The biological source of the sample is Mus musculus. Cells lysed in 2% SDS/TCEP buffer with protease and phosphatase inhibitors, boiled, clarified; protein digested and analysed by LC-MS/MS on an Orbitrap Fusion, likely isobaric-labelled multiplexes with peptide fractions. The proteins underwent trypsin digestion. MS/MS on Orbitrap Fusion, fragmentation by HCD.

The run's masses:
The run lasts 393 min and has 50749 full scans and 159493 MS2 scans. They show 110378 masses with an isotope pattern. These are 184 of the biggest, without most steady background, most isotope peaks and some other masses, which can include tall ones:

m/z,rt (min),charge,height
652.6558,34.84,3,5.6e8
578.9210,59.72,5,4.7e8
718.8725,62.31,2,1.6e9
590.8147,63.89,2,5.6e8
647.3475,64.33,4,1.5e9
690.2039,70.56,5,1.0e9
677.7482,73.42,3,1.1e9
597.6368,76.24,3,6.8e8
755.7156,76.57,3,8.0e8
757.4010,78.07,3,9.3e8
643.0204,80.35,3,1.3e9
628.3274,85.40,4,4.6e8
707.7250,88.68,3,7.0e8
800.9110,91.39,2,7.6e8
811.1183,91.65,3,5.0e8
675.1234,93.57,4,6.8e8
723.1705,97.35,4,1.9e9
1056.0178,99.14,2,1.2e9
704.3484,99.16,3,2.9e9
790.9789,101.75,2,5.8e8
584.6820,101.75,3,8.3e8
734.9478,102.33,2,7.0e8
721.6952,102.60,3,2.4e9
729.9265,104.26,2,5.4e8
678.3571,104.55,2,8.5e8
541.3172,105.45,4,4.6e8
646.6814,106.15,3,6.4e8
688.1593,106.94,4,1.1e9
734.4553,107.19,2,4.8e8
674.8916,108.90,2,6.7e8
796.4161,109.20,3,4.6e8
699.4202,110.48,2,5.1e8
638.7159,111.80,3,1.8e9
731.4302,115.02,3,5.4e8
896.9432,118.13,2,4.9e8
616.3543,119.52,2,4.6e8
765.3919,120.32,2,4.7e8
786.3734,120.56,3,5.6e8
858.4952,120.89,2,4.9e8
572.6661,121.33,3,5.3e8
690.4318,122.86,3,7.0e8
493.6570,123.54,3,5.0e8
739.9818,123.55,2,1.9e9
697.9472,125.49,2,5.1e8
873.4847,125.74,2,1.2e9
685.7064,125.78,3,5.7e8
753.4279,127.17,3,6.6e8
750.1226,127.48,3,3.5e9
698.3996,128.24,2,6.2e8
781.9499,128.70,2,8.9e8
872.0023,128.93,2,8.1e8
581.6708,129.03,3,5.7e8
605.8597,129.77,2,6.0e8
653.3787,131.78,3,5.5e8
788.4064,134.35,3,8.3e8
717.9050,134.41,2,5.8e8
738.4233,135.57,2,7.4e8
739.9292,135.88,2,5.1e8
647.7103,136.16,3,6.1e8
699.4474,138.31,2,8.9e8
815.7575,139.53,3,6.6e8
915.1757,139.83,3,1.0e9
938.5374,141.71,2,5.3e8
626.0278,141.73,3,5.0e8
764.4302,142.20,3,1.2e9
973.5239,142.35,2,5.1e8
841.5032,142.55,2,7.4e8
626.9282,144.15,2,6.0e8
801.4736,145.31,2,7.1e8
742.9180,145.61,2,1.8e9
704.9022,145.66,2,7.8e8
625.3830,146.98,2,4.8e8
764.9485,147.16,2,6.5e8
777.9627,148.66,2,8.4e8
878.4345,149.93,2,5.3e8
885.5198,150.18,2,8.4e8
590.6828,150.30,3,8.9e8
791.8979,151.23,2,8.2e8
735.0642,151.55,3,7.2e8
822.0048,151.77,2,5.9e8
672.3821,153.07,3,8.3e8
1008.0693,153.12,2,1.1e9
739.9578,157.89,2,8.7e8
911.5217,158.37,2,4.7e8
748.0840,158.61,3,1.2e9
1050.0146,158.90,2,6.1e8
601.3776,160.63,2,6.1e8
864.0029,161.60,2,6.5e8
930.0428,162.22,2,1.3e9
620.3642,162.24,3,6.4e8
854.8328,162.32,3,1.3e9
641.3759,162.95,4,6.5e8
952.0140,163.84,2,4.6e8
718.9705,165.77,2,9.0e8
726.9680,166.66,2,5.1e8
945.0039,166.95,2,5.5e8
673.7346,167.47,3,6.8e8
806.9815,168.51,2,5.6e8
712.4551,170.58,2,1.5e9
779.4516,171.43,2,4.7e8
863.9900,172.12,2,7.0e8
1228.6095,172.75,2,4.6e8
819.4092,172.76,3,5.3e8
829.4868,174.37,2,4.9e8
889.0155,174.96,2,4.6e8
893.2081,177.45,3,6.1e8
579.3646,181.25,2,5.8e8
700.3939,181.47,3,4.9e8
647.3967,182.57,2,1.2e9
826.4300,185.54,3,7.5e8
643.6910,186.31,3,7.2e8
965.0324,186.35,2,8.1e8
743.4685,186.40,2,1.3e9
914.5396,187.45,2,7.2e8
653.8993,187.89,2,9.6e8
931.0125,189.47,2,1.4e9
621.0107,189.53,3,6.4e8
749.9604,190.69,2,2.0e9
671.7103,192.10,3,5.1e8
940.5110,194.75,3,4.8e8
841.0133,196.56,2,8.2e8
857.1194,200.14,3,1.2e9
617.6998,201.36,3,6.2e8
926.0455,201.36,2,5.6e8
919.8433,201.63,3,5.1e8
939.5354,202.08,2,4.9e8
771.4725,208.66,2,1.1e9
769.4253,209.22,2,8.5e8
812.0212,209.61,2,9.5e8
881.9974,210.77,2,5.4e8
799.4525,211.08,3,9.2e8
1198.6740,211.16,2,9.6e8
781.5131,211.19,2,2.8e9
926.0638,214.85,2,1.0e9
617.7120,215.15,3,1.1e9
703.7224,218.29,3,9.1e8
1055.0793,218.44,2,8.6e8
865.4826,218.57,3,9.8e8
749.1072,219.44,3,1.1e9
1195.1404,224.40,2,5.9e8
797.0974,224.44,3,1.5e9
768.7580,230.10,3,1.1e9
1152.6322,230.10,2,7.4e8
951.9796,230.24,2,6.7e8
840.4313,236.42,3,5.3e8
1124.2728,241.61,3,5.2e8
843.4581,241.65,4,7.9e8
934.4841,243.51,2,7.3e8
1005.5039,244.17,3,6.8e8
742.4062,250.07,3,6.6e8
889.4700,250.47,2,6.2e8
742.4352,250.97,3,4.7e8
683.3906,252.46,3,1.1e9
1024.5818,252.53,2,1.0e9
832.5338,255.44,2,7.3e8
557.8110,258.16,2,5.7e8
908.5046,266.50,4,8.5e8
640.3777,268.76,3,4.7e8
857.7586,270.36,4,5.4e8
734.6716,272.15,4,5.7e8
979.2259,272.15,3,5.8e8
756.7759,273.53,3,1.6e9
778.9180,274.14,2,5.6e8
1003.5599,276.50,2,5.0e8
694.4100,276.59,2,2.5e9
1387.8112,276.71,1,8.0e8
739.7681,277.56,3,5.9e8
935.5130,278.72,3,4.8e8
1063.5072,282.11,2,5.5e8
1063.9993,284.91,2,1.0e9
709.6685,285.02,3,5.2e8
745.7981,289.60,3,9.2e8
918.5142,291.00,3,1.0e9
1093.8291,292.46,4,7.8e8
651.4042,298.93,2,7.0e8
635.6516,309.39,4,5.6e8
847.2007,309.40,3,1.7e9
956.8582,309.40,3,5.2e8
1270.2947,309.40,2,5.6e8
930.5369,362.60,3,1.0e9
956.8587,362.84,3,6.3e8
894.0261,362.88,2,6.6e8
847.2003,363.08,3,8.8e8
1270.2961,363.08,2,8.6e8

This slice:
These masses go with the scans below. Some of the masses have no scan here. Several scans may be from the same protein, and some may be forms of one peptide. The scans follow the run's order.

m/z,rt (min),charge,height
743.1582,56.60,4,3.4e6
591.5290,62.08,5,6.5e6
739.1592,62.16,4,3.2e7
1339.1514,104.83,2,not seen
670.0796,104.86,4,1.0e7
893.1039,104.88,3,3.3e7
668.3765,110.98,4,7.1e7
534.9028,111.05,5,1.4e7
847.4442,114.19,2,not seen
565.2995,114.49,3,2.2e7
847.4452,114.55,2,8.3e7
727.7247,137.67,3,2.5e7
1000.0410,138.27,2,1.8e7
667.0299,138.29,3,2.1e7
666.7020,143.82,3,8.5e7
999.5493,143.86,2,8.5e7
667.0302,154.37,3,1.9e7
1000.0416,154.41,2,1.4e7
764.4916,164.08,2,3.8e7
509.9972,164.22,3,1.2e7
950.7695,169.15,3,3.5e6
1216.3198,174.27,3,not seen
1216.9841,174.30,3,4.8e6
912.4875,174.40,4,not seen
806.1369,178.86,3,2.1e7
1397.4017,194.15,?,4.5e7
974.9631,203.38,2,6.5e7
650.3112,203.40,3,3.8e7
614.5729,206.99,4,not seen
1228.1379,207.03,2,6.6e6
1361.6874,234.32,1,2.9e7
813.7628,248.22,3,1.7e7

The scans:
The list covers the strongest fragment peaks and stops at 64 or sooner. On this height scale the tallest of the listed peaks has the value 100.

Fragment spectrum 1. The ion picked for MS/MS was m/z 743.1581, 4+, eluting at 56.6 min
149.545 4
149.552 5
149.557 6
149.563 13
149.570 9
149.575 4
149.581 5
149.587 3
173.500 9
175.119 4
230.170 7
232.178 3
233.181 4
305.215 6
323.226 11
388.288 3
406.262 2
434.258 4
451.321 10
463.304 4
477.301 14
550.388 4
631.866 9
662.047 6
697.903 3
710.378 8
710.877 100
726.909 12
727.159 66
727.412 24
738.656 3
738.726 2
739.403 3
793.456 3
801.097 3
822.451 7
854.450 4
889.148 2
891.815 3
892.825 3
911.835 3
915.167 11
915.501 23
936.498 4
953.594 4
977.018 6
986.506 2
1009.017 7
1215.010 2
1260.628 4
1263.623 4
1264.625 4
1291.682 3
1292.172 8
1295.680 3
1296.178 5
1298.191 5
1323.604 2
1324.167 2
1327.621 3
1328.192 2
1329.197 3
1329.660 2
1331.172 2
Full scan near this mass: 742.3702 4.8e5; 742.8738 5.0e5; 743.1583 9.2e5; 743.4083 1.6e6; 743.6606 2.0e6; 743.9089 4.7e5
Best candidate: (tmtpro)-ESK(tmtpro)PPDSSK(tmtpro)DEC(cam)M(ox)VK(tmtpro) 0.90
From: Serotransferrin (TF, Q29443, Bos taurus), a common contaminant
Fragment matches:
y1: 451.321
y2: 550.388
y5: 986.506
y9++: 854.450
y12++: 1009.017
b1: 434.258
b3: 953.594
b3++: 477.301
b6++: 631.866
b10+++: 662.047
y4-CH4SO: 793.456
y9-CH4SO++: 822.451
y12-CH4SO++: 977.018
a1: 406.262
p-CH4SO++++: 727.159
p-H2O++++: 738.656
tag ion: 305.215
p-CH4SO++++ M+1: 727.412

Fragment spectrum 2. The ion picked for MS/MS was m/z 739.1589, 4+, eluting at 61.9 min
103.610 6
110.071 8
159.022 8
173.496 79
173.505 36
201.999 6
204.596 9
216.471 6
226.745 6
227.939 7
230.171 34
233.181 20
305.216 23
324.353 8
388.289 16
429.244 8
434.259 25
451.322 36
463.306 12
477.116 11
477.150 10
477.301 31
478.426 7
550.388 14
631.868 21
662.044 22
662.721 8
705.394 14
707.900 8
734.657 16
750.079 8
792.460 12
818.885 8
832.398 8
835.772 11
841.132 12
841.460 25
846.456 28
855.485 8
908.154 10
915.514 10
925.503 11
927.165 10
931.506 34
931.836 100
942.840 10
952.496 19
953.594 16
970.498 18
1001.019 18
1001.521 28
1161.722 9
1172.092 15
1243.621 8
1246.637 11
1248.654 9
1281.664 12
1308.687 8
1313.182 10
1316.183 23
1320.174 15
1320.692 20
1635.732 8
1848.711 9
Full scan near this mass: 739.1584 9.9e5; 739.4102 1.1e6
Compared with scan 1, this peptide measures about 16.00 Da lighter. The peaks in common include scan 1's b1, b3, b3++, b6++, b10+++, y1 and y2. Shifted by that mass, divided by the ion's charge: scan 1's y5 to 970.498, y9++ to 846.456, y12++ to 1001.019.
Best candidate: (tmtpro)-ESK(tmtpro)PPDSSK(tmtpro)DEC(cam)MVK(tmtpro) 0.99
From: Serotransferrin (TF, Q29443, Bos taurus), a common contaminant
Fragment matches:
y1: 451.322
y2: 550.388
y4: 841.460
y5: 970.498
y9++: 846.456
y11++: 952.496
y12++: 1001.019
b1: 434.259
b3: 953.594
b3++: 477.301
b6++: 631.868
b10+++: 662.044
p-H2O++++: 734.657
tag ion: 305.216
y12++ M+1: 1001.521

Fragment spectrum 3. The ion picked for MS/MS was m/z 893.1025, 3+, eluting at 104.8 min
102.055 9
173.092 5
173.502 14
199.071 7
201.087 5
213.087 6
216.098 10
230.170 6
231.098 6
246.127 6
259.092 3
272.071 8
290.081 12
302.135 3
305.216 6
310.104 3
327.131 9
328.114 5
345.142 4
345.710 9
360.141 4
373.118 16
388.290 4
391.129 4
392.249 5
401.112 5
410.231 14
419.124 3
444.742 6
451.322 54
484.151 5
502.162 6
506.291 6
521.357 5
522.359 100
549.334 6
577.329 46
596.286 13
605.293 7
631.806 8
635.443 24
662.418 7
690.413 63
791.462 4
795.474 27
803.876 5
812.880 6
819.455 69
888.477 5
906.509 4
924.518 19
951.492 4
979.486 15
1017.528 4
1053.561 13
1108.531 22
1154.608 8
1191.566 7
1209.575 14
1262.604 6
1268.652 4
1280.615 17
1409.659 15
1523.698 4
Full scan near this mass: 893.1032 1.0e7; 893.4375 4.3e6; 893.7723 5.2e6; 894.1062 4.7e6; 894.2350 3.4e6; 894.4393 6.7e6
Best candidate: (tmtpro)-SGGAIEC(cam)ETAENTEEC(cam)IAK(tmtpro) 0.99
From: Serotransferrin (TF, Q29443, Bos taurus), a common contaminant
Fragment matches:
y1: 451.322
y2: 522.359
y3: 635.443
y4: 795.474
y5: 924.518
y6: 1053.561
y7: 1154.608
y8: 1268.652
b1: 392.249
b3: 506.291
b4: 577.329
b5: 690.413
b6: 819.455
b7: 979.486
b8: 1108.531
b9: 1209.575
b10: 1280.615
b11: 1409.659
b12: 1523.698
y5-H2O: 906.509
b9-H2O: 1191.566
b10-H2O: 1262.604
a4: 549.334
a5: 662.418
a6: 791.462
a7: 951.492
int. TA: 173.092
int. AE: 201.087
int. ET-H2O: 213.087
int. NT: 216.098
int. ET: 231.098
int. EE: 259.092
int. EC(cam)-H2O: 272.071
int. EC(cam): 290.081
int. ETA: 302.135
int. ENT-H2O: 327.131
int. ENT: 345.142
int. TEE: 360.141
int. C(cam)ET-H2O: 373.118
int. C(cam)ET: 391.129
int. EC(cam)E-H2O: 401.112
int. EC(cam)E: 419.124
imm E: 102.055
tag ion: 305.216

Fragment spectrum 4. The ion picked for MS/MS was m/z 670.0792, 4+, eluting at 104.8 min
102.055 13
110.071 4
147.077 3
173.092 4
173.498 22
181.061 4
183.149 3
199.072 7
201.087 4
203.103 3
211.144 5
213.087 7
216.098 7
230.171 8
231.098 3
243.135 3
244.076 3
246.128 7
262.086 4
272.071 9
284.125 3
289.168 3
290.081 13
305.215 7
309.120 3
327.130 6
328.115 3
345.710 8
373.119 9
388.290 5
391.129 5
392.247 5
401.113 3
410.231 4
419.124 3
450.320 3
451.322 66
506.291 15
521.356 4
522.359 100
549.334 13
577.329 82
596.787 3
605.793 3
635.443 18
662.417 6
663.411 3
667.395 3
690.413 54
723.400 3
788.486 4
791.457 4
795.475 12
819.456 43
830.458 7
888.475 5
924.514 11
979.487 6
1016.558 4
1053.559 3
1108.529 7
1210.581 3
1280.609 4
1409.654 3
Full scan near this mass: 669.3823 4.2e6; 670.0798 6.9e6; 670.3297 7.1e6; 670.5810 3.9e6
The same neutral mass as scan 3, in a different charge state and at about the same time. Recurring here: that scan's b10, b11, y1, y2, y3, y4, y5 and y6.
Best candidate: (tmtpro)-SGGAIEC(cam)ETAENTEEC(cam)IAK(tmtpro) 0.99
From: Serotransferrin (TF, Q29443, Bos taurus), a common contaminant
Fragment matches:
y1: 451.322
y2: 522.359
y3: 635.443
y4: 795.475
y5: 924.514
y6: 1053.559
b1: 392.247
b3: 506.291
b4: 577.329
b5: 690.413
b6: 819.456
b7: 979.487
b8: 1108.529
b10: 1280.609
b11: 1409.654
a4: 549.334
a5: 662.417
a6: 791.457
int. TA: 173.092
int. AE: 201.087
int. ET-CO: 203.103
int. ET-H2O: 213.087
int. NT: 216.098
int. ET: 231.098
int. IE: 243.135
int. EC(cam)-CO: 262.086
int. EC(cam)-H2O: 272.071
int. EC(cam): 290.081
int. C(cam)ET-H2O: 373.119
int. C(cam)ET: 391.129
int. EC(cam)E-H2O: 401.113
int. EC(cam)E: 419.124
imm E: 102.055
tag ion: 305.215

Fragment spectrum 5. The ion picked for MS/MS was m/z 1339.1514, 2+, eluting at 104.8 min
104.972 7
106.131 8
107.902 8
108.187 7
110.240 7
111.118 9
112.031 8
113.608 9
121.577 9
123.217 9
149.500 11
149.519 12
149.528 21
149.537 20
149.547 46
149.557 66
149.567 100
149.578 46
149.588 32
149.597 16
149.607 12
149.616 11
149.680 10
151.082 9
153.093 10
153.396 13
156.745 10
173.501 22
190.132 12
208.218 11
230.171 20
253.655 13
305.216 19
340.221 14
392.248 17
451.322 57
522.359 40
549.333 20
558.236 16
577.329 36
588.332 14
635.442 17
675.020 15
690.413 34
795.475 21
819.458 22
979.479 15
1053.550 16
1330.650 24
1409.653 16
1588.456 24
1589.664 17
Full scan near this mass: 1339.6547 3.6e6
The same neutral mass as scan 4, at another charge and at about the same time. Recurring here: that scan's b6, b7, b11, y1, y2, y3, y4 and y6.
Best candidate: (tmtpro)-SGGAIEC(cam)ETAENTEEC(cam)IAK(tmtpro) 0.99
From: Serotransferrin (TF, Q29443, Bos taurus), a common contaminant
Fragment matches:
y1: 451.322
y2: 522.359
y3: 635.442
y4: 795.475
y6: 1053.550
b1: 392.248
b4: 577.329
b5: 690.413
b6: 819.458
b7: 979.479
b11: 1409.653
a4: 549.333
p-NH3++: 1330.650
tag ion: 305.216

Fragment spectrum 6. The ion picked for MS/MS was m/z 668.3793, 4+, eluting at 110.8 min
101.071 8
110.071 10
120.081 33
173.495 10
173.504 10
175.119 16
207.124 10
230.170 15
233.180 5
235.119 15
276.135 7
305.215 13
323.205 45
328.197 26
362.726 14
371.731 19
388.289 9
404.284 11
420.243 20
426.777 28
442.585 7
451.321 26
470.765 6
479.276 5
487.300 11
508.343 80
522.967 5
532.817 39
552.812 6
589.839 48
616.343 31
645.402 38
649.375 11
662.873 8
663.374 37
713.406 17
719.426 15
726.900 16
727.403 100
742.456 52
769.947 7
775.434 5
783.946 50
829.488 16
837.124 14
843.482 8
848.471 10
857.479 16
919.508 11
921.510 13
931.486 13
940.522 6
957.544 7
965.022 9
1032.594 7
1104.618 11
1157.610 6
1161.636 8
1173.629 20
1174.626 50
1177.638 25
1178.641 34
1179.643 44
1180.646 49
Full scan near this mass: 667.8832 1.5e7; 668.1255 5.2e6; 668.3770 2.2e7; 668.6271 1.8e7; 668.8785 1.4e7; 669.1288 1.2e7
Best candidate: (tmtpro)-DK(tmtpro)PDNFQLFQSPHGK(tmtpro) 0.99
From: Serotransferrin (TF, Q29443, Bos taurus), a common contaminant
Fragment matches:
y1: 451.321
y2: 508.343
y3: 645.402
y3++: 323.205
y4: 742.456
y4++: 371.731
y5: 829.488
y6: 957.544
y6++: 479.276
y7: 1104.618
y7++: 552.812
b1: 420.243
b2++: 426.777
b4++: 532.817
b5++: 589.839
b6++: 663.374
b7++: 727.403
b8++: 783.946
b9++: 857.479
b10++: 921.510
b11++: 965.022
y6-NH3: 940.522
y6-NH3++: 470.765
b5-NH3: 1161.636
b8-NH3++: 775.434
b9-H2O++: 848.471
int. PH-CO: 207.124
int. PH: 235.119
int. FQ: 276.135
imm Q: 101.071
imm H: 110.071
imm F: 120.081
tag ion: 305.215
Probably co-isolated: (tmtpro)-VSLDEALQR, charge 2, m/z 667.88; its peaks: y1 175.119, y4 487.300, y5 616.343, b4 719.426, b6 919.508, y8 931.486, b7 1032.594

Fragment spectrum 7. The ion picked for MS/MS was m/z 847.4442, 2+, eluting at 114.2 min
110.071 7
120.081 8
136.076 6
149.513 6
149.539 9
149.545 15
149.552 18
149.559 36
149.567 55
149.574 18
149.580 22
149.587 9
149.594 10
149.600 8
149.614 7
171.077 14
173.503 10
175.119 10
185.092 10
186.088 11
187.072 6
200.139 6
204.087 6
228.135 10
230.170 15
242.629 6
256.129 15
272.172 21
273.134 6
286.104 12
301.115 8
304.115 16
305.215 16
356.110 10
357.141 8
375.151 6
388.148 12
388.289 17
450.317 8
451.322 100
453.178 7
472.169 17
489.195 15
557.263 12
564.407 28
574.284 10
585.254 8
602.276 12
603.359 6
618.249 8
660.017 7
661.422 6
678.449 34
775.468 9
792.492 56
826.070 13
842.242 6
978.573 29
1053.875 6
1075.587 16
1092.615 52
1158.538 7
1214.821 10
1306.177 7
Best candidate: TSDANINWNNLK(tmtpro) 0.99
From: Serotransferrin (TF, Q29443, Bos taurus), a common contaminant
Fragment matches:
y1: 451.322
y2: 564.407
y3: 678.449
y4: 792.492
y5: 978.573
y6: 1092.615
y7++: 603.359
b3: 304.115
b4: 375.151
b5: 489.195
b6: 602.276
y3-NH3: 661.422
y4-NH3: 775.468
y6-NH3: 1075.587
b2-H2O: 171.077
b3-H2O: 286.104
b4-H2O: 357.141
b5-NH3: 472.169
b6-NH3: 585.254
a6: 574.284
int. AN: 186.088
int. DA: 187.072
int. NI-CO: 200.139
int. NI: 228.135
int. DAN: 301.115
int. SDAN: 388.148
tag ion: 305.215

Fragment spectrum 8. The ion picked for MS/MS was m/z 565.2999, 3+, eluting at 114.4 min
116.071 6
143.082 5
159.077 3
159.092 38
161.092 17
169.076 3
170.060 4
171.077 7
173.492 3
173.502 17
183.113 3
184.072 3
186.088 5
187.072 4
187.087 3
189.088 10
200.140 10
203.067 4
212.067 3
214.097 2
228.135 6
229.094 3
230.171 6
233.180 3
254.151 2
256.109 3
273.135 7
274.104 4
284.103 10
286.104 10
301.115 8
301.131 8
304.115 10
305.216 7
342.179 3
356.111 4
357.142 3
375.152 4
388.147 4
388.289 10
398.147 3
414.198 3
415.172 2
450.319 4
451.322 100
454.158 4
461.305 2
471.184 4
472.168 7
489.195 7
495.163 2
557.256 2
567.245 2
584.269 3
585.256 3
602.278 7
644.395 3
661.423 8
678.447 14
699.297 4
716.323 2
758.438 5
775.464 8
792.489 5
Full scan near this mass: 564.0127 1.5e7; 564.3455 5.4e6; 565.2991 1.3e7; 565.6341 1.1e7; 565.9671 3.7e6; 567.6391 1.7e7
The same neutral mass as scan 7, at another charge and at about the same time. Shared peaks include that scan's b3, b4, b5, b6, y1, y3 and y4.
Best candidate: TSDANINWNNLK(tmtpro) 0.99
From: Serotransferrin (TF, Q29443, Bos taurus), a common contaminant
Fragment matches:
y1: 451.322
y3: 678.447
y4: 792.489
b2: 189.088
b3: 304.115
b4: 375.152
b5: 489.195
b6: 602.278
b7: 716.323
y3-NH3: 661.423
y4-NH3: 775.464
b2-H2O: 171.077
b3-H2O: 286.104
b4-H2O: 357.142
b5-H2O: 471.184
b5-NH3: 472.168
b6-H2O: 584.269
b6-NH3: 585.256
b7-NH3: 699.297
a2: 161.092
int. DA-CO: 159.077
int. AN: 186.088
int. DA: 187.072
int. NI-CO: 200.140
int. SD: 203.067
int. NI: 228.135
int. NN: 229.094
int. NW-CO: 273.135
int. SDA: 274.104
int. DAN: 301.115
int. NW: 301.131
int. NIN: 342.179
int. SDAN: 388.147
int. DANI: 414.198
int. NWN: 415.172
imm W: 159.092
tag ion: 305.216

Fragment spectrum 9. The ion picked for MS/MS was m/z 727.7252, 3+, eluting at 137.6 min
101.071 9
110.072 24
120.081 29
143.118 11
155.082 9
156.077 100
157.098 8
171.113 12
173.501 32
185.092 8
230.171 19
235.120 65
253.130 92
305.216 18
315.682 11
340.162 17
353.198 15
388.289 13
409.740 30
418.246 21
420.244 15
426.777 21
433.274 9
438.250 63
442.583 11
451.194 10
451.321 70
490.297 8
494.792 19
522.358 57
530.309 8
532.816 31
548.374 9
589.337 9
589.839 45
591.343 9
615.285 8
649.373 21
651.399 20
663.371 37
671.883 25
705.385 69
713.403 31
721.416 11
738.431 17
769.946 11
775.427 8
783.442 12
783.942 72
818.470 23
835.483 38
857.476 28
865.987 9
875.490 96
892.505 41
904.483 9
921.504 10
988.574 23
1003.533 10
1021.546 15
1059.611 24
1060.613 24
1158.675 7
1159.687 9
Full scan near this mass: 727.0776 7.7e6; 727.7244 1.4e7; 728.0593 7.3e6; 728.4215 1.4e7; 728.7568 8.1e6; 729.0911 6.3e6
Compared with scan 6, the neutral mass is about 489.33 Da lighter. The peaks in common include scan 6's b1, b2++, b4++, b5++, b6++, b8++, b9++ and b10++. Shifted by that mass: that scan's y5 to 340.162 (y3 here), y7 to 615.285 (y5 here).
Best candidate: (tmtpro)-DK(tmtpro)PDNFQLFQSPH 0.99
From: Serotransferrin (TF, Q29443, Bos taurus), a common contaminant
Fragment matches:
y1: 156.077
y2: 253.130
y3: 340.162
y5: 615.285
b1: 420.244
b2++: 426.777
b4++: 532.816
b5++: 589.839
b6++: 663.371
b8++: 783.942
b9++: 857.476
b10++: 921.504
y2-H2O: 235.120
y4-NH3: 451.194
b8-NH3++: 775.427
imm Q: 101.071
imm H: 110.072
imm F: 120.081
tag ion: 305.216

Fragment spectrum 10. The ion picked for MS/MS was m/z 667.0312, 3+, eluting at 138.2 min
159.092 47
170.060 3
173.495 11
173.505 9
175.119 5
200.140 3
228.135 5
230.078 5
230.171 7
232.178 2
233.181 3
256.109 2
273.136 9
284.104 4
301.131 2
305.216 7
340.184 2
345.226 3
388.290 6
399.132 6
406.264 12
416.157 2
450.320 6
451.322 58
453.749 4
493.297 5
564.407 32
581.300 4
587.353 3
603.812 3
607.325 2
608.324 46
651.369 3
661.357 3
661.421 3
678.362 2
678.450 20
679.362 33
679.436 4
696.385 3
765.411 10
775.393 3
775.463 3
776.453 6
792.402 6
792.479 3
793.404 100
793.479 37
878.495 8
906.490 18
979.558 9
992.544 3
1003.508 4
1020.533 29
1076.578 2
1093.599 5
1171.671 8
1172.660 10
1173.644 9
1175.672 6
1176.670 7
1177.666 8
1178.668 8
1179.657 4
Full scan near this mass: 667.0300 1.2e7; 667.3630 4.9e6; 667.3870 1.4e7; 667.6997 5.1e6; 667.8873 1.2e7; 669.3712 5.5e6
Compared with scan 7, this peptide measures about 305.20 Da heavier. Recurring here: that scan's y1, y2 and y3.
Best candidate: (tmtpro)-TSDANINWN(deam)NLK(tmtpro) 0.95
From: Serotransferrin (TF, Q29443, Bos taurus), a common contaminant
Fragment matches:
y1: 451.322
y2: 564.407
y3: 678.450
y4: 793.479
y5: 979.558
y6: 1093.599
y9++: 696.385
b1: 406.264
b2: 493.297
b3: 608.324
b4: 679.362
b5: 793.404
b6: 906.490
b7: 1020.533
y3-NH3: 661.421
y4-H2O: 775.463
y4-NH3: 776.453
y6-NH3: 1076.578
b5-H2O: 775.393
b7-NH3: 1003.508
a4: 651.369
a5: 765.411
a6: 878.495
a7: 992.544
p-NH3+++: 661.357
int. NI-CO: 200.140
int. NI: 228.135
int. N(deam)N: 230.078
int. NW-CO: 273.136
int. NW: 301.131
int. NWN(deam): 416.157
imm W: 159.092
tag ion: 305.216

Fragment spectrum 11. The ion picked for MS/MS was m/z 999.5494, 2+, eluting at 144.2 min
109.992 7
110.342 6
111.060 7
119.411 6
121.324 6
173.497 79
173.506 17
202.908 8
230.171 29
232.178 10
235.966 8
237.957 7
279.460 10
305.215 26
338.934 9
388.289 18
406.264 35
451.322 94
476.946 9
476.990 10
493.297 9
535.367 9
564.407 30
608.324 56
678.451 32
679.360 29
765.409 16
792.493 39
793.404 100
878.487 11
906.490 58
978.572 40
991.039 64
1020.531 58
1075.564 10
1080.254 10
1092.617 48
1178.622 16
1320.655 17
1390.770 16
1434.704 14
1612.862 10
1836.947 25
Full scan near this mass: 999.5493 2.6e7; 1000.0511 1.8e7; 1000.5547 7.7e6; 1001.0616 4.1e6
Compared with scan 8, the neutral mass is about 304.21 Da heavier. Shared peaks include scan 8's y1, y3 and y4. Moved by the same mass: scan 8's b2 to 493.297, b3 to 608.324, b4 to 679.360, b5 to 793.404, b6 to 906.490.
Best candidate: (tmtpro)-TSDANINWNNLK(tmtpro) 0.99
From: Serotransferrin (TF, Q29443, Bos taurus), a common contaminant
Fragment matches:
y1: 451.322
y2: 564.407
y3: 678.451
y4: 792.493
y5: 978.572
y6: 1092.617
y9: 1390.770
b1: 406.264
b2: 493.297
b3: 608.324
b4: 679.360
b5: 793.404
b6: 906.490
b7: 1020.531
b9: 1320.655
b10: 1434.704
a5: 765.409
p-NH3++: 991.039
tag ion: 305.215

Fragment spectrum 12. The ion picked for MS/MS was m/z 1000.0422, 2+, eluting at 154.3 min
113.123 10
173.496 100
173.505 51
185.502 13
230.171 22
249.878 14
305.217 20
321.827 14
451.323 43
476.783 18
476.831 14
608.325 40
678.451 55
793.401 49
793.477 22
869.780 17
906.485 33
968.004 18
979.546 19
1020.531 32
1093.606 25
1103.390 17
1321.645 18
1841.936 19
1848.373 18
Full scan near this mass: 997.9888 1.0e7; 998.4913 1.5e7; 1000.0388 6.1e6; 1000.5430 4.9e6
The same neutral mass as scan 10, in a different charge state, but 16 min later. Shared peaks include that scan's b5, b6, b7, y1, y3, y4, y5 and y6.
Best candidate: (tmtpro)-TSDANINWN(deam)NLK(tmtpro) 0.99
From: Serotransferrin (TF, Q29443, Bos taurus), a common contaminant
Fragment matches:
y1: 451.323
y3: 678.451
y4: 793.477
y5: 979.546
y6: 1093.606
b3: 608.325
b5: 793.401
b6: 906.485
b7: 1020.531
b9: 1321.645
tag ion: 305.217

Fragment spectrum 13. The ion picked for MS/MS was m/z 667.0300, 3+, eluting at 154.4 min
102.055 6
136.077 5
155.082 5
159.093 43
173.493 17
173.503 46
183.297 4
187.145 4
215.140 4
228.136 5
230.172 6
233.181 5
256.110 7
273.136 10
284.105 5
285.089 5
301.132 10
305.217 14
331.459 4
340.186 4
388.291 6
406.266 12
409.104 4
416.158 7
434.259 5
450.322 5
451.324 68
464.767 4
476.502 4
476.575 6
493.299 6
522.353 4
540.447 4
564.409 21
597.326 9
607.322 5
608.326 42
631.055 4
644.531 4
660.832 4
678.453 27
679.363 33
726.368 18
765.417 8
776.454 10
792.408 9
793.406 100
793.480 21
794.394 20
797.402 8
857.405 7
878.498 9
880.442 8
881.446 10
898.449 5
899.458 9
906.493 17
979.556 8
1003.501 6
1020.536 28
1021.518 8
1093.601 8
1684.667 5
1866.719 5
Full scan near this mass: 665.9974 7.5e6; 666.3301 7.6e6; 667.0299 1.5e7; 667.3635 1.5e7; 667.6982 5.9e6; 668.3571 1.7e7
Same neutral mass as scan 12, in a different charge state and at about the same time. Shared peaks include scan 12's b5, b6, b7, y1, y3, y4, y5 and y6.
Best candidate: (tmtpro)-TSDANINWN(deam)NLK(tmtpro) 0.95
From: Serotransferrin (TF, Q29443, Bos taurus), a common contaminant
Fragment matches:
y1: 451.324
y2: 564.409
y3: 678.453
y4: 793.480
y5: 979.556
y6: 1093.601
b1: 406.266
b2: 493.299
b3: 608.326
b4: 679.363
b5: 793.406
b6: 906.493
b7: 1020.536
y4-NH3: 776.454
b7-NH3: 1003.501
a5: 765.417
a6: 878.498
int. NI: 228.136
int. NW-CO: 273.136
int. NW: 301.132
int. NWN(deam): 416.158
imm W: 159.093
tag ion: 305.217

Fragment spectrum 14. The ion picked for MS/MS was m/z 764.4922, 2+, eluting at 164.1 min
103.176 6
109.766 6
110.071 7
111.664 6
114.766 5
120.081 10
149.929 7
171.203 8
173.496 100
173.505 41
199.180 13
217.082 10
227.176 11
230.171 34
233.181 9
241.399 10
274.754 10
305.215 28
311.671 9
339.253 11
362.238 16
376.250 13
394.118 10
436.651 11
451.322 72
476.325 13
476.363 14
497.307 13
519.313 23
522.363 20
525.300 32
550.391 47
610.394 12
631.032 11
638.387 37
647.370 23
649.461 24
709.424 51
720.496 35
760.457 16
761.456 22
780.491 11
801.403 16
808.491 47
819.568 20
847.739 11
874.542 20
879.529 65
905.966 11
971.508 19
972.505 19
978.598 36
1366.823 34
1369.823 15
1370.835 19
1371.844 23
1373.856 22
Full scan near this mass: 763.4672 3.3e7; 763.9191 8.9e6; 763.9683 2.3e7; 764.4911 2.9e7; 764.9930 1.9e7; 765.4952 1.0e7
Best candidate: (tmtpro)-GYLAVAVVK(tmtpro) 0.99
From: Serotransferrin (TF, Q29443, Bos taurus), a common contaminant
Fragment matches:
y1: 451.322
y2: 550.391
y3: 649.461
y4: 720.496
y5: 819.568
b1: 362.238
b2: 525.300
b3: 638.387
b4: 709.424
b5: 808.491
b6: 879.529
b7: 978.598
a2: 497.307
a3: 610.394
tag ion: 305.215

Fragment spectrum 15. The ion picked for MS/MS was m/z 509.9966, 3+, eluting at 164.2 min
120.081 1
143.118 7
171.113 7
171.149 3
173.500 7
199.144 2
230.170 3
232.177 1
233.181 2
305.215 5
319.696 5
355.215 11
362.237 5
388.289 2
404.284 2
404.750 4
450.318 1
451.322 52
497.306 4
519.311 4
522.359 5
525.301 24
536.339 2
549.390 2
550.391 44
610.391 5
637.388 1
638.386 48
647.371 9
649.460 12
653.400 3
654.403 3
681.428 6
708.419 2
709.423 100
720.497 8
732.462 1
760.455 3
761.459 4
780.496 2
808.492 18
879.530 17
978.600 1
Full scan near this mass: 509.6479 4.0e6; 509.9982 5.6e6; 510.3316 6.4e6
Same neutral mass as scan 14, at another charge and at about the same time. Recurring here: that scan's b4, b5, b6, b7, y1, y2, y3 and y4.
Best candidate: (tmtpro)-GYLAVAVVK(tmtpro) 0.99
From: Serotransferrin (TF, Q29443, Bos taurus), a common contaminant
Fragment matches:
y1: 451.322
y2: 550.391
y3: 649.460
y4: 720.497
b1: 362.237
b2: 525.301
b3: 638.386
b4: 709.423
b5: 808.492
b6: 879.530
b7: 978.600
a2: 497.306
a3: 610.391
a4: 681.428
a5: 780.496
int. AV-CO: 143.118
int. AV: 171.113
int. VV-CO: 171.149
int. VV: 199.144
tag ion: 305.215

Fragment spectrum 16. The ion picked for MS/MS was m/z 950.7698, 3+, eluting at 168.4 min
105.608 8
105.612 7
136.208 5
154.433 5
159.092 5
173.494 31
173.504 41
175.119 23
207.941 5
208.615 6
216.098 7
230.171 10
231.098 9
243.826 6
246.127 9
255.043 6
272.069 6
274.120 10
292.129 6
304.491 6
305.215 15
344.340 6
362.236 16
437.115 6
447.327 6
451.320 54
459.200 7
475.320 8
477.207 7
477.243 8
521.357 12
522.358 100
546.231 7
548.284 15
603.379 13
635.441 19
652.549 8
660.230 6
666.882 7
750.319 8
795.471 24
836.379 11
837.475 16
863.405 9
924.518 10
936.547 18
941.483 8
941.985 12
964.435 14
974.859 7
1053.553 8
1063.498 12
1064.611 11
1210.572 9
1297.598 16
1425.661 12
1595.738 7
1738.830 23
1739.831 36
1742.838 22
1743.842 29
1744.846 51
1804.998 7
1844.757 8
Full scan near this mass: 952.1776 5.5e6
Compared with scan 5, the neutral mass is about 173.00 Da heavier. Shared peaks include that scan's y1, y2, y3, y4 and y6. Shifted by that mass: that scan's b4 to 750.319 (b8 here), b5 to 863.405 (b9 here).
Best candidate: WSGFSGGAIEC(cam)ETAENTEEC(cam)IAK(tmtpro) 0.90
From: Serotransferrin (TF, Q29443, Bos taurus), a common contaminant
Fragment matches:
y1: 451.320
y2: 522.358
y3: 635.441
y4: 795.471
y5: 924.518
y6: 1053.553
b2: 274.120
b8: 750.319
b9: 863.405
a2: 246.127
int. SGF: 292.129
imm W: 159.092
tag ion: 305.215

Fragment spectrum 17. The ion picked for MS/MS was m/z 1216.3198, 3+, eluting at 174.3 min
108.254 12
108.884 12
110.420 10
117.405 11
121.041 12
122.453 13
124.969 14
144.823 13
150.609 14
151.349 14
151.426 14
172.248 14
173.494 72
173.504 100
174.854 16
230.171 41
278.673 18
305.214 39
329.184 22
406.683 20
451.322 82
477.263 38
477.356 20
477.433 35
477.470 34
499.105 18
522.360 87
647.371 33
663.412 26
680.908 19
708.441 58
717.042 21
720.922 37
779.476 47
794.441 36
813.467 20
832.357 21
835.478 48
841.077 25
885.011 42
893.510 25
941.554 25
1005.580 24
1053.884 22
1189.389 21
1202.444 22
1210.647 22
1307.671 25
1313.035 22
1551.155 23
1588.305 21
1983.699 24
Best candidate: (tmtpro)-GDVAFVK(tmtpro)DQTVIQNTDGNNNEAWAK(tmtpro) 0.99
From: Serotransferrin (TF, Q29443, Bos taurus), a common contaminant
Fragment matches:
y1: 451.322
y2: 522.360
y3: 708.441
y4: 779.476
y9: 1307.671
b2: 477.263
b4: 647.371
b5: 794.441
b6: 893.510
b7++: 663.412
b8++: 720.922
b10++: 835.478
b11++: 885.011
b12++: 941.554
b13++: 1005.580
p-NH3+++: 1210.647
int. QTV: 329.184
tag ion: 305.214

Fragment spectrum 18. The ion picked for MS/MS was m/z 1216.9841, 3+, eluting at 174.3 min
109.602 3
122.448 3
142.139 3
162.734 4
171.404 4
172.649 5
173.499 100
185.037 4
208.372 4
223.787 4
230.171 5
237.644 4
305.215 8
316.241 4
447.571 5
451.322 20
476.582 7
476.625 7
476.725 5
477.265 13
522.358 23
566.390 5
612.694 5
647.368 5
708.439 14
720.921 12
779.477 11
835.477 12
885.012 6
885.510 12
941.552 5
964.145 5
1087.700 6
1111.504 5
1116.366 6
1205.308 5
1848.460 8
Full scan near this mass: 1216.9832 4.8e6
Best candidate: (tmtpro)-GDVAFVK(tmtpro)DQTVIQNTDGNNNEAWAK(tmtpro) selected as M+2 0.80
From: Serotransferrin (TF, Q29443, Bos taurus), a common contaminant, if the peptide is right
Fragment matches:
y1: 451.322
y2: 522.358
y3: 708.439
y4: 779.477
b2: 477.265
b4: 647.368
b8++: 720.921
b10++: 835.477
b11++: 885.012
b12++: 941.552
tag ion: 305.215
b11++ M+1: 885.510

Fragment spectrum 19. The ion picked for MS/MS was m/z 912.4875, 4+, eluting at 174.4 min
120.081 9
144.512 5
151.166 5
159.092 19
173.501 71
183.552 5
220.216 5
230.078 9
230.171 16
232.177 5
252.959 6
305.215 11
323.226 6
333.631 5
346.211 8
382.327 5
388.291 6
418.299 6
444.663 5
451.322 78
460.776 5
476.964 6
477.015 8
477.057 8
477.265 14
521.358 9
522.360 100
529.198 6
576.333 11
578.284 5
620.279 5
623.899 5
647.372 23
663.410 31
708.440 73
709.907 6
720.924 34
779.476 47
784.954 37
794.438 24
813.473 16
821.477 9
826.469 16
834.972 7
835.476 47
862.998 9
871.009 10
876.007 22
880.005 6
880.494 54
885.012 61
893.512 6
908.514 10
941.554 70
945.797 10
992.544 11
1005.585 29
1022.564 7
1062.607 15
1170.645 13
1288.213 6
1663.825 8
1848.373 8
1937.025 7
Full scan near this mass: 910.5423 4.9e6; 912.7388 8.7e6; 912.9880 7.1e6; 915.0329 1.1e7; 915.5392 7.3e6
Same neutral mass as scan 17, in a different charge state and at about the same time. The peaks in common include scan 17's b10++, b11++, b12++, b13++, y1, y2, y3 and y4.
Best candidate: (tmtpro)-GDVAFVK(tmtpro)DQTVIQNTDGNNNEAWAK(tmtpro) 0.99
From: Serotransferrin (TF, Q29443, Bos taurus), a common contaminant
Fragment matches:
y1: 451.322
y2: 522.360
y3: 708.440
y4: 779.476
y5: 908.514
y6: 1022.564
b2: 477.265
b3: 576.333
b4: 647.372
b5: 794.438
b6: 893.512
b7++: 663.410
b8++: 720.924
b9++: 784.954
b10++: 835.476
b11++: 885.012
b12++: 941.554
b13++: 1005.585
b14++: 1062.607
b16++: 1170.645
y3-NH3++: 346.211
b10-H2O++: 826.469
b11-H2O++: 876.007
imm F: 120.081
imm W: 159.092
tag ion: 305.215

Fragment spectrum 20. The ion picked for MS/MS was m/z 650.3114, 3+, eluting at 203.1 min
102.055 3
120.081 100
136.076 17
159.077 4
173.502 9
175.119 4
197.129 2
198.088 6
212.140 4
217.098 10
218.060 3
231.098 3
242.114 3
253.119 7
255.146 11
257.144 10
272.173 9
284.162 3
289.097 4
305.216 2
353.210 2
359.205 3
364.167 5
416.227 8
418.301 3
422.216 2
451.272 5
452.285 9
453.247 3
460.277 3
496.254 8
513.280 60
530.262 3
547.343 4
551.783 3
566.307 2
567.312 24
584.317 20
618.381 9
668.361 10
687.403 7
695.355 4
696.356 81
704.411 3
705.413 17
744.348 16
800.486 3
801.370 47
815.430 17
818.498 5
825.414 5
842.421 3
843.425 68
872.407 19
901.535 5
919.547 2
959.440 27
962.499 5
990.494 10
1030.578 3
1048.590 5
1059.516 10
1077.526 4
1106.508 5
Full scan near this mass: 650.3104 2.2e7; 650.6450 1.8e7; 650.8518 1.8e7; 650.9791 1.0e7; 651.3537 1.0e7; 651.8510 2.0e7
Best candidate: (tmtpro)-FDEFFSAGC(cam)APGSPR 0.99
From: Serotransferrin (TF, Q29443, Bos taurus), a common contaminant
Fragment matches:
y1: 175.119
y2: 272.173
y3: 359.205
y4: 416.227
y5: 513.280
y5++: 257.144
y6: 584.317
y7: 744.348
y8: 801.370
y9: 872.407
y10: 959.440
y11: 1106.508
b1: 452.285
b2: 567.312
b3: 696.356
b4: 843.425
b5: 990.494
b6: 1077.526
y2-NH3: 255.146
y5-NH3: 496.254
y6-H2O: 566.307
y7-NH3++: 364.167
b4-H2O: 825.414
b6-H2O: 1059.516
a3: 668.361
a4: 815.430
a5: 962.499
int. SA: 159.077
int. GC(cam): 218.060
int. PGS: 242.114
int. AGC(cam): 289.097
imm E: 102.055
imm F: 120.081
tag ion: 305.216

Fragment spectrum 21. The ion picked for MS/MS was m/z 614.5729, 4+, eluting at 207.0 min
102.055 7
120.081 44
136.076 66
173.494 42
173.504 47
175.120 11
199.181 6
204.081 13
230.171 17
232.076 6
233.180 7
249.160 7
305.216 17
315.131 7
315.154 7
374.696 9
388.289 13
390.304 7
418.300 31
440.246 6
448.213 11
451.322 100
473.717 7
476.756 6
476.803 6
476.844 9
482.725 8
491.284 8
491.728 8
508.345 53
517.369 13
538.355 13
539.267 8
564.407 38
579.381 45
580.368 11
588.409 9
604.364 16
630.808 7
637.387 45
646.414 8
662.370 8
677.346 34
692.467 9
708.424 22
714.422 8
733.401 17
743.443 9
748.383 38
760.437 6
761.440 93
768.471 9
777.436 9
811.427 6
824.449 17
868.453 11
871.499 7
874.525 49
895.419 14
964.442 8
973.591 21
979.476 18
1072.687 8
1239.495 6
Best candidate: (tmtpro)-GEADAM(ox)SLDGGYLYIAGK(tmtpro) 0.90
From: Serotransferrin (TF, Q29443, Bos taurus), a common contaminant
Fragment matches:
y1: 451.322
y2: 508.345
y3: 579.381
y4: 692.467
b2: 491.284
b4: 677.346
b5: 748.383
b6: 895.419
b7-H2O: 964.442
imm E: 102.055
imm Y: 136.076
tag ion: 305.216

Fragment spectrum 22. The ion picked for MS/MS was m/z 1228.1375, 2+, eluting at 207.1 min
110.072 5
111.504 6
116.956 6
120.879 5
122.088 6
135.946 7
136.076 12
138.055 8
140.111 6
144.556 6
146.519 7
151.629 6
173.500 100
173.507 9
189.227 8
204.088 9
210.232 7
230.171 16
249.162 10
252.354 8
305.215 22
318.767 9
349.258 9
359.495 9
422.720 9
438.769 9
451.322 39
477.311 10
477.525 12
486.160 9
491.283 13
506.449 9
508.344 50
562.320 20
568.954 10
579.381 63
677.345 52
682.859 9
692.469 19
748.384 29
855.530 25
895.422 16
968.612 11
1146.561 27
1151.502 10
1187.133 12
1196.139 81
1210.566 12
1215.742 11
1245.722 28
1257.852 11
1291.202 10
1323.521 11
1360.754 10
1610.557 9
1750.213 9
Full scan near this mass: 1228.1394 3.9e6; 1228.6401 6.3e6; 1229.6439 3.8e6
The same neutral mass as scan 21, in a different charge state and at about the same time. The peaks in common include scan 21's b2, b4, b5, b6, y1, y2, y3 and y4.
Best candidate: (tmtpro)-GEADAM(ox)SLDGGYLYIAGK(tmtpro) 0.99
From: Serotransferrin (TF, Q29443, Bos taurus), a common contaminant
Fragment matches:
y1: 451.322
y2: 508.344
y3: 579.381
y4: 692.469
y5: 855.530
y6: 968.612
y9: 1245.722
y10: 1360.754
b2: 491.283
b3: 562.320
b4: 677.345
b5: 748.384
b6: 895.422
b9: 1210.566
b9-CH4SO: 1146.561
p-CH4SO++: 1196.139
imm Y: 136.076
tag ion: 305.215

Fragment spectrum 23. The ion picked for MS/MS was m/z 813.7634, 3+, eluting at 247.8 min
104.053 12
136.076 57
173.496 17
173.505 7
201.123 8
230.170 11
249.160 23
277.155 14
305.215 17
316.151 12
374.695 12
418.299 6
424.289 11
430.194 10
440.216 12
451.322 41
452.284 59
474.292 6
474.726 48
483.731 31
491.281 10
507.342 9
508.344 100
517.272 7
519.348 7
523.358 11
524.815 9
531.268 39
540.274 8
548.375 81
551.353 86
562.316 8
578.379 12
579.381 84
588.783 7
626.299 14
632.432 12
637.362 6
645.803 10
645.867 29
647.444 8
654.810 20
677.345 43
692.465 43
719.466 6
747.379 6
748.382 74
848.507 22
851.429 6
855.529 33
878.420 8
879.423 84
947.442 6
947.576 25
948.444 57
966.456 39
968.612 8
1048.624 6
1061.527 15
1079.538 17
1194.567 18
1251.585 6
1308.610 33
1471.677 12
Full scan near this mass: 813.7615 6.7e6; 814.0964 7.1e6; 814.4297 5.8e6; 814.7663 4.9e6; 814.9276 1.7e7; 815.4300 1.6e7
Against scan 22, this peptide measures about 15.99 Da lighter. Recurring here: that scan's b4, b5, y1, y2, y3, y4, y5 and y6. Shifted by that mass: scan 22's b6 to 879.423, b9 to 1194.567.
Best candidate: (tmtpro)-GEADAMSLDGGYLYIAGK(tmtpro) 0.99
From: Serotransferrin (TF, Q29443, Bos taurus), a common contaminant
Fragment matches:
y1: 451.322
y2: 508.344
y3: 579.381
y4: 692.465
y5: 855.529
y6: 968.612
b2: 491.281
b3: 562.316
b4: 677.345
b5: 748.382
b6: 879.423
b7: 966.456
b8: 1079.538
b9: 1194.567
b10: 1251.585
b11: 1308.610
b12: 1471.677
b7-H2O: 948.444
b8-H2O: 1061.527
a6: 851.429
int. SL: 201.123
int. YL-CO: 249.160
int. YL: 277.155
int. SLD: 316.151
imm M: 104.053
imm Y: 136.076
tag ion: 305.215

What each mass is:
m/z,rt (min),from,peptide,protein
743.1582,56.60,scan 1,(tmtpro)-ESK(tmtpro)PPDSSK(tmtpro)DEC(cam)M(ox)VK(tmtpro),"TF of Bos taurus, a contaminant"
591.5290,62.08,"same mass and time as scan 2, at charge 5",(tmtpro)-ESK(tmtpro)PPDSSK(tmtpro)DEC(cam)MVK(tmtpro),"TF of Bos taurus, a contaminant"
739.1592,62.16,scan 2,(tmtpro)-ESK(tmtpro)PPDSSK(tmtpro)DEC(cam)MVK(tmtpro),"TF of Bos taurus, a contaminant"
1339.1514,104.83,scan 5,(tmtpro)-SGGAIEC(cam)ETAENTEEC(cam)IAK(tmtpro),"TF of Bos taurus, a contaminant"
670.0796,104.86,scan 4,(tmtpro)-SGGAIEC(cam)ETAENTEEC(cam)IAK(tmtpro),"TF of Bos taurus, a contaminant"
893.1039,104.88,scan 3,(tmtpro)-SGGAIEC(cam)ETAENTEEC(cam)IAK(tmtpro),"TF of Bos taurus, a contaminant"
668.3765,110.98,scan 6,(tmtpro)-DK(tmtpro)PDNFQLFQSPHGK(tmtpro),"TF of Bos taurus, a contaminant"
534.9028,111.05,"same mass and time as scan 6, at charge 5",(tmtpro)-DK(tmtpro)PDNFQLFQSPHGK(tmtpro),"TF of Bos taurus, a contaminant"
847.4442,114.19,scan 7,TSDANINWNNLK(tmtpro),"TF of Bos taurus, a contaminant"
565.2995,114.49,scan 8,TSDANINWNNLK(tmtpro),"TF of Bos taurus, a contaminant"
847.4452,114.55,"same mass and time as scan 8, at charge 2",TSDANINWNNLK(tmtpro),"TF of Bos taurus, a contaminant"
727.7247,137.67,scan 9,(tmtpro)-DK(tmtpro)PDNFQLFQSPH,"TF of Bos taurus, a contaminant"
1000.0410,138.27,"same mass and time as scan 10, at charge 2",(tmtpro)-TSDANINWN(deam)NLK(tmtpro),"TF of Bos taurus, a contaminant"
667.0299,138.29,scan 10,(tmtpro)-TSDANINWN(deam)NLK(tmtpro),"TF of Bos taurus, a contaminant"
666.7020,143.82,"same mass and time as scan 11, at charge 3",(tmtpro)-TSDANINWNNLK(tmtpro),"TF of Bos taurus, a contaminant"
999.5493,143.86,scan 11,(tmtpro)-TSDANINWNNLK(tmtpro),"TF of Bos taurus, a contaminant"
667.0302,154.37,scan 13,(tmtpro)-TSDANINWN(deam)NLK(tmtpro),"TF of Bos taurus, a contaminant"
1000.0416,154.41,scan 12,(tmtpro)-TSDANINWN(deam)NLK(tmtpro),"TF of Bos taurus, a contaminant"
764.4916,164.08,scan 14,(tmtpro)-GYLAVAVVK(tmtpro),"TF of Bos taurus, a contaminant"
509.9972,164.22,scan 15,(tmtpro)-GYLAVAVVK(tmtpro),"TF of Bos taurus, a contaminant"
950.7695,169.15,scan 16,WSGFSGGAIEC(cam)ETAENTEEC(cam)IAK(tmtpro),"TF of Bos taurus, a contaminant"
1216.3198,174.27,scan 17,(tmtpro)-GDVAFVK(tmtpro)DQTVIQNTDGNNNEAWAK(tmtpro),"TF of Bos taurus, a contaminant"
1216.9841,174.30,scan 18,(tmtpro)-GDVAFVK(tmtpro)DQTVIQNTDGNNNEAWAK(tmtpro) selected as M+2 (uncertain),"TF of Bos taurus, a contaminant, if the peptide is right"
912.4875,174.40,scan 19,(tmtpro)-GDVAFVK(tmtpro)DQTVIQNTDGNNNEAWAK(tmtpro),"TF of Bos taurus, a contaminant"
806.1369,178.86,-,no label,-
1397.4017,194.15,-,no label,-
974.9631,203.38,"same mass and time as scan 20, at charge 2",(tmtpro)-FDEFFSAGC(cam)APGSPR,"TF of Bos taurus, a contaminant"
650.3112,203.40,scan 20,(tmtpro)-FDEFFSAGC(cam)APGSPR,"TF of Bos taurus, a contaminant"
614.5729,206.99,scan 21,(tmtpro)-GEADAM(ox)SLDGGYLYIAGK(tmtpro),"TF of Bos taurus, a contaminant"
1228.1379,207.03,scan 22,(tmtpro)-GEADAM(ox)SLDGGYLYIAGK(tmtpro),"TF of Bos taurus, a contaminant"
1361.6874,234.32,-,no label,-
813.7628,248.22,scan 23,(tmtpro)-GEADAMSLDGGYLYIAGK(tmtpro),"TF of Bos taurus, a contaminant"

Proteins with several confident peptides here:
- Scans 1, 2, 3, 4, 5, 6, 7, 8, 9, 10, 11, 12, 13, 14, 15, 16, 17, 19, 20, 21, 22 and 23: 10 peptides of Serotransferrin (TF, Q29443, Bos taurus), a common contaminant. These scans cover residues 300-314, 351-365, 380-402, 406-423, 448-468, 499-513 and 554-578 of its 704 residues. Scan 18 may belong here too.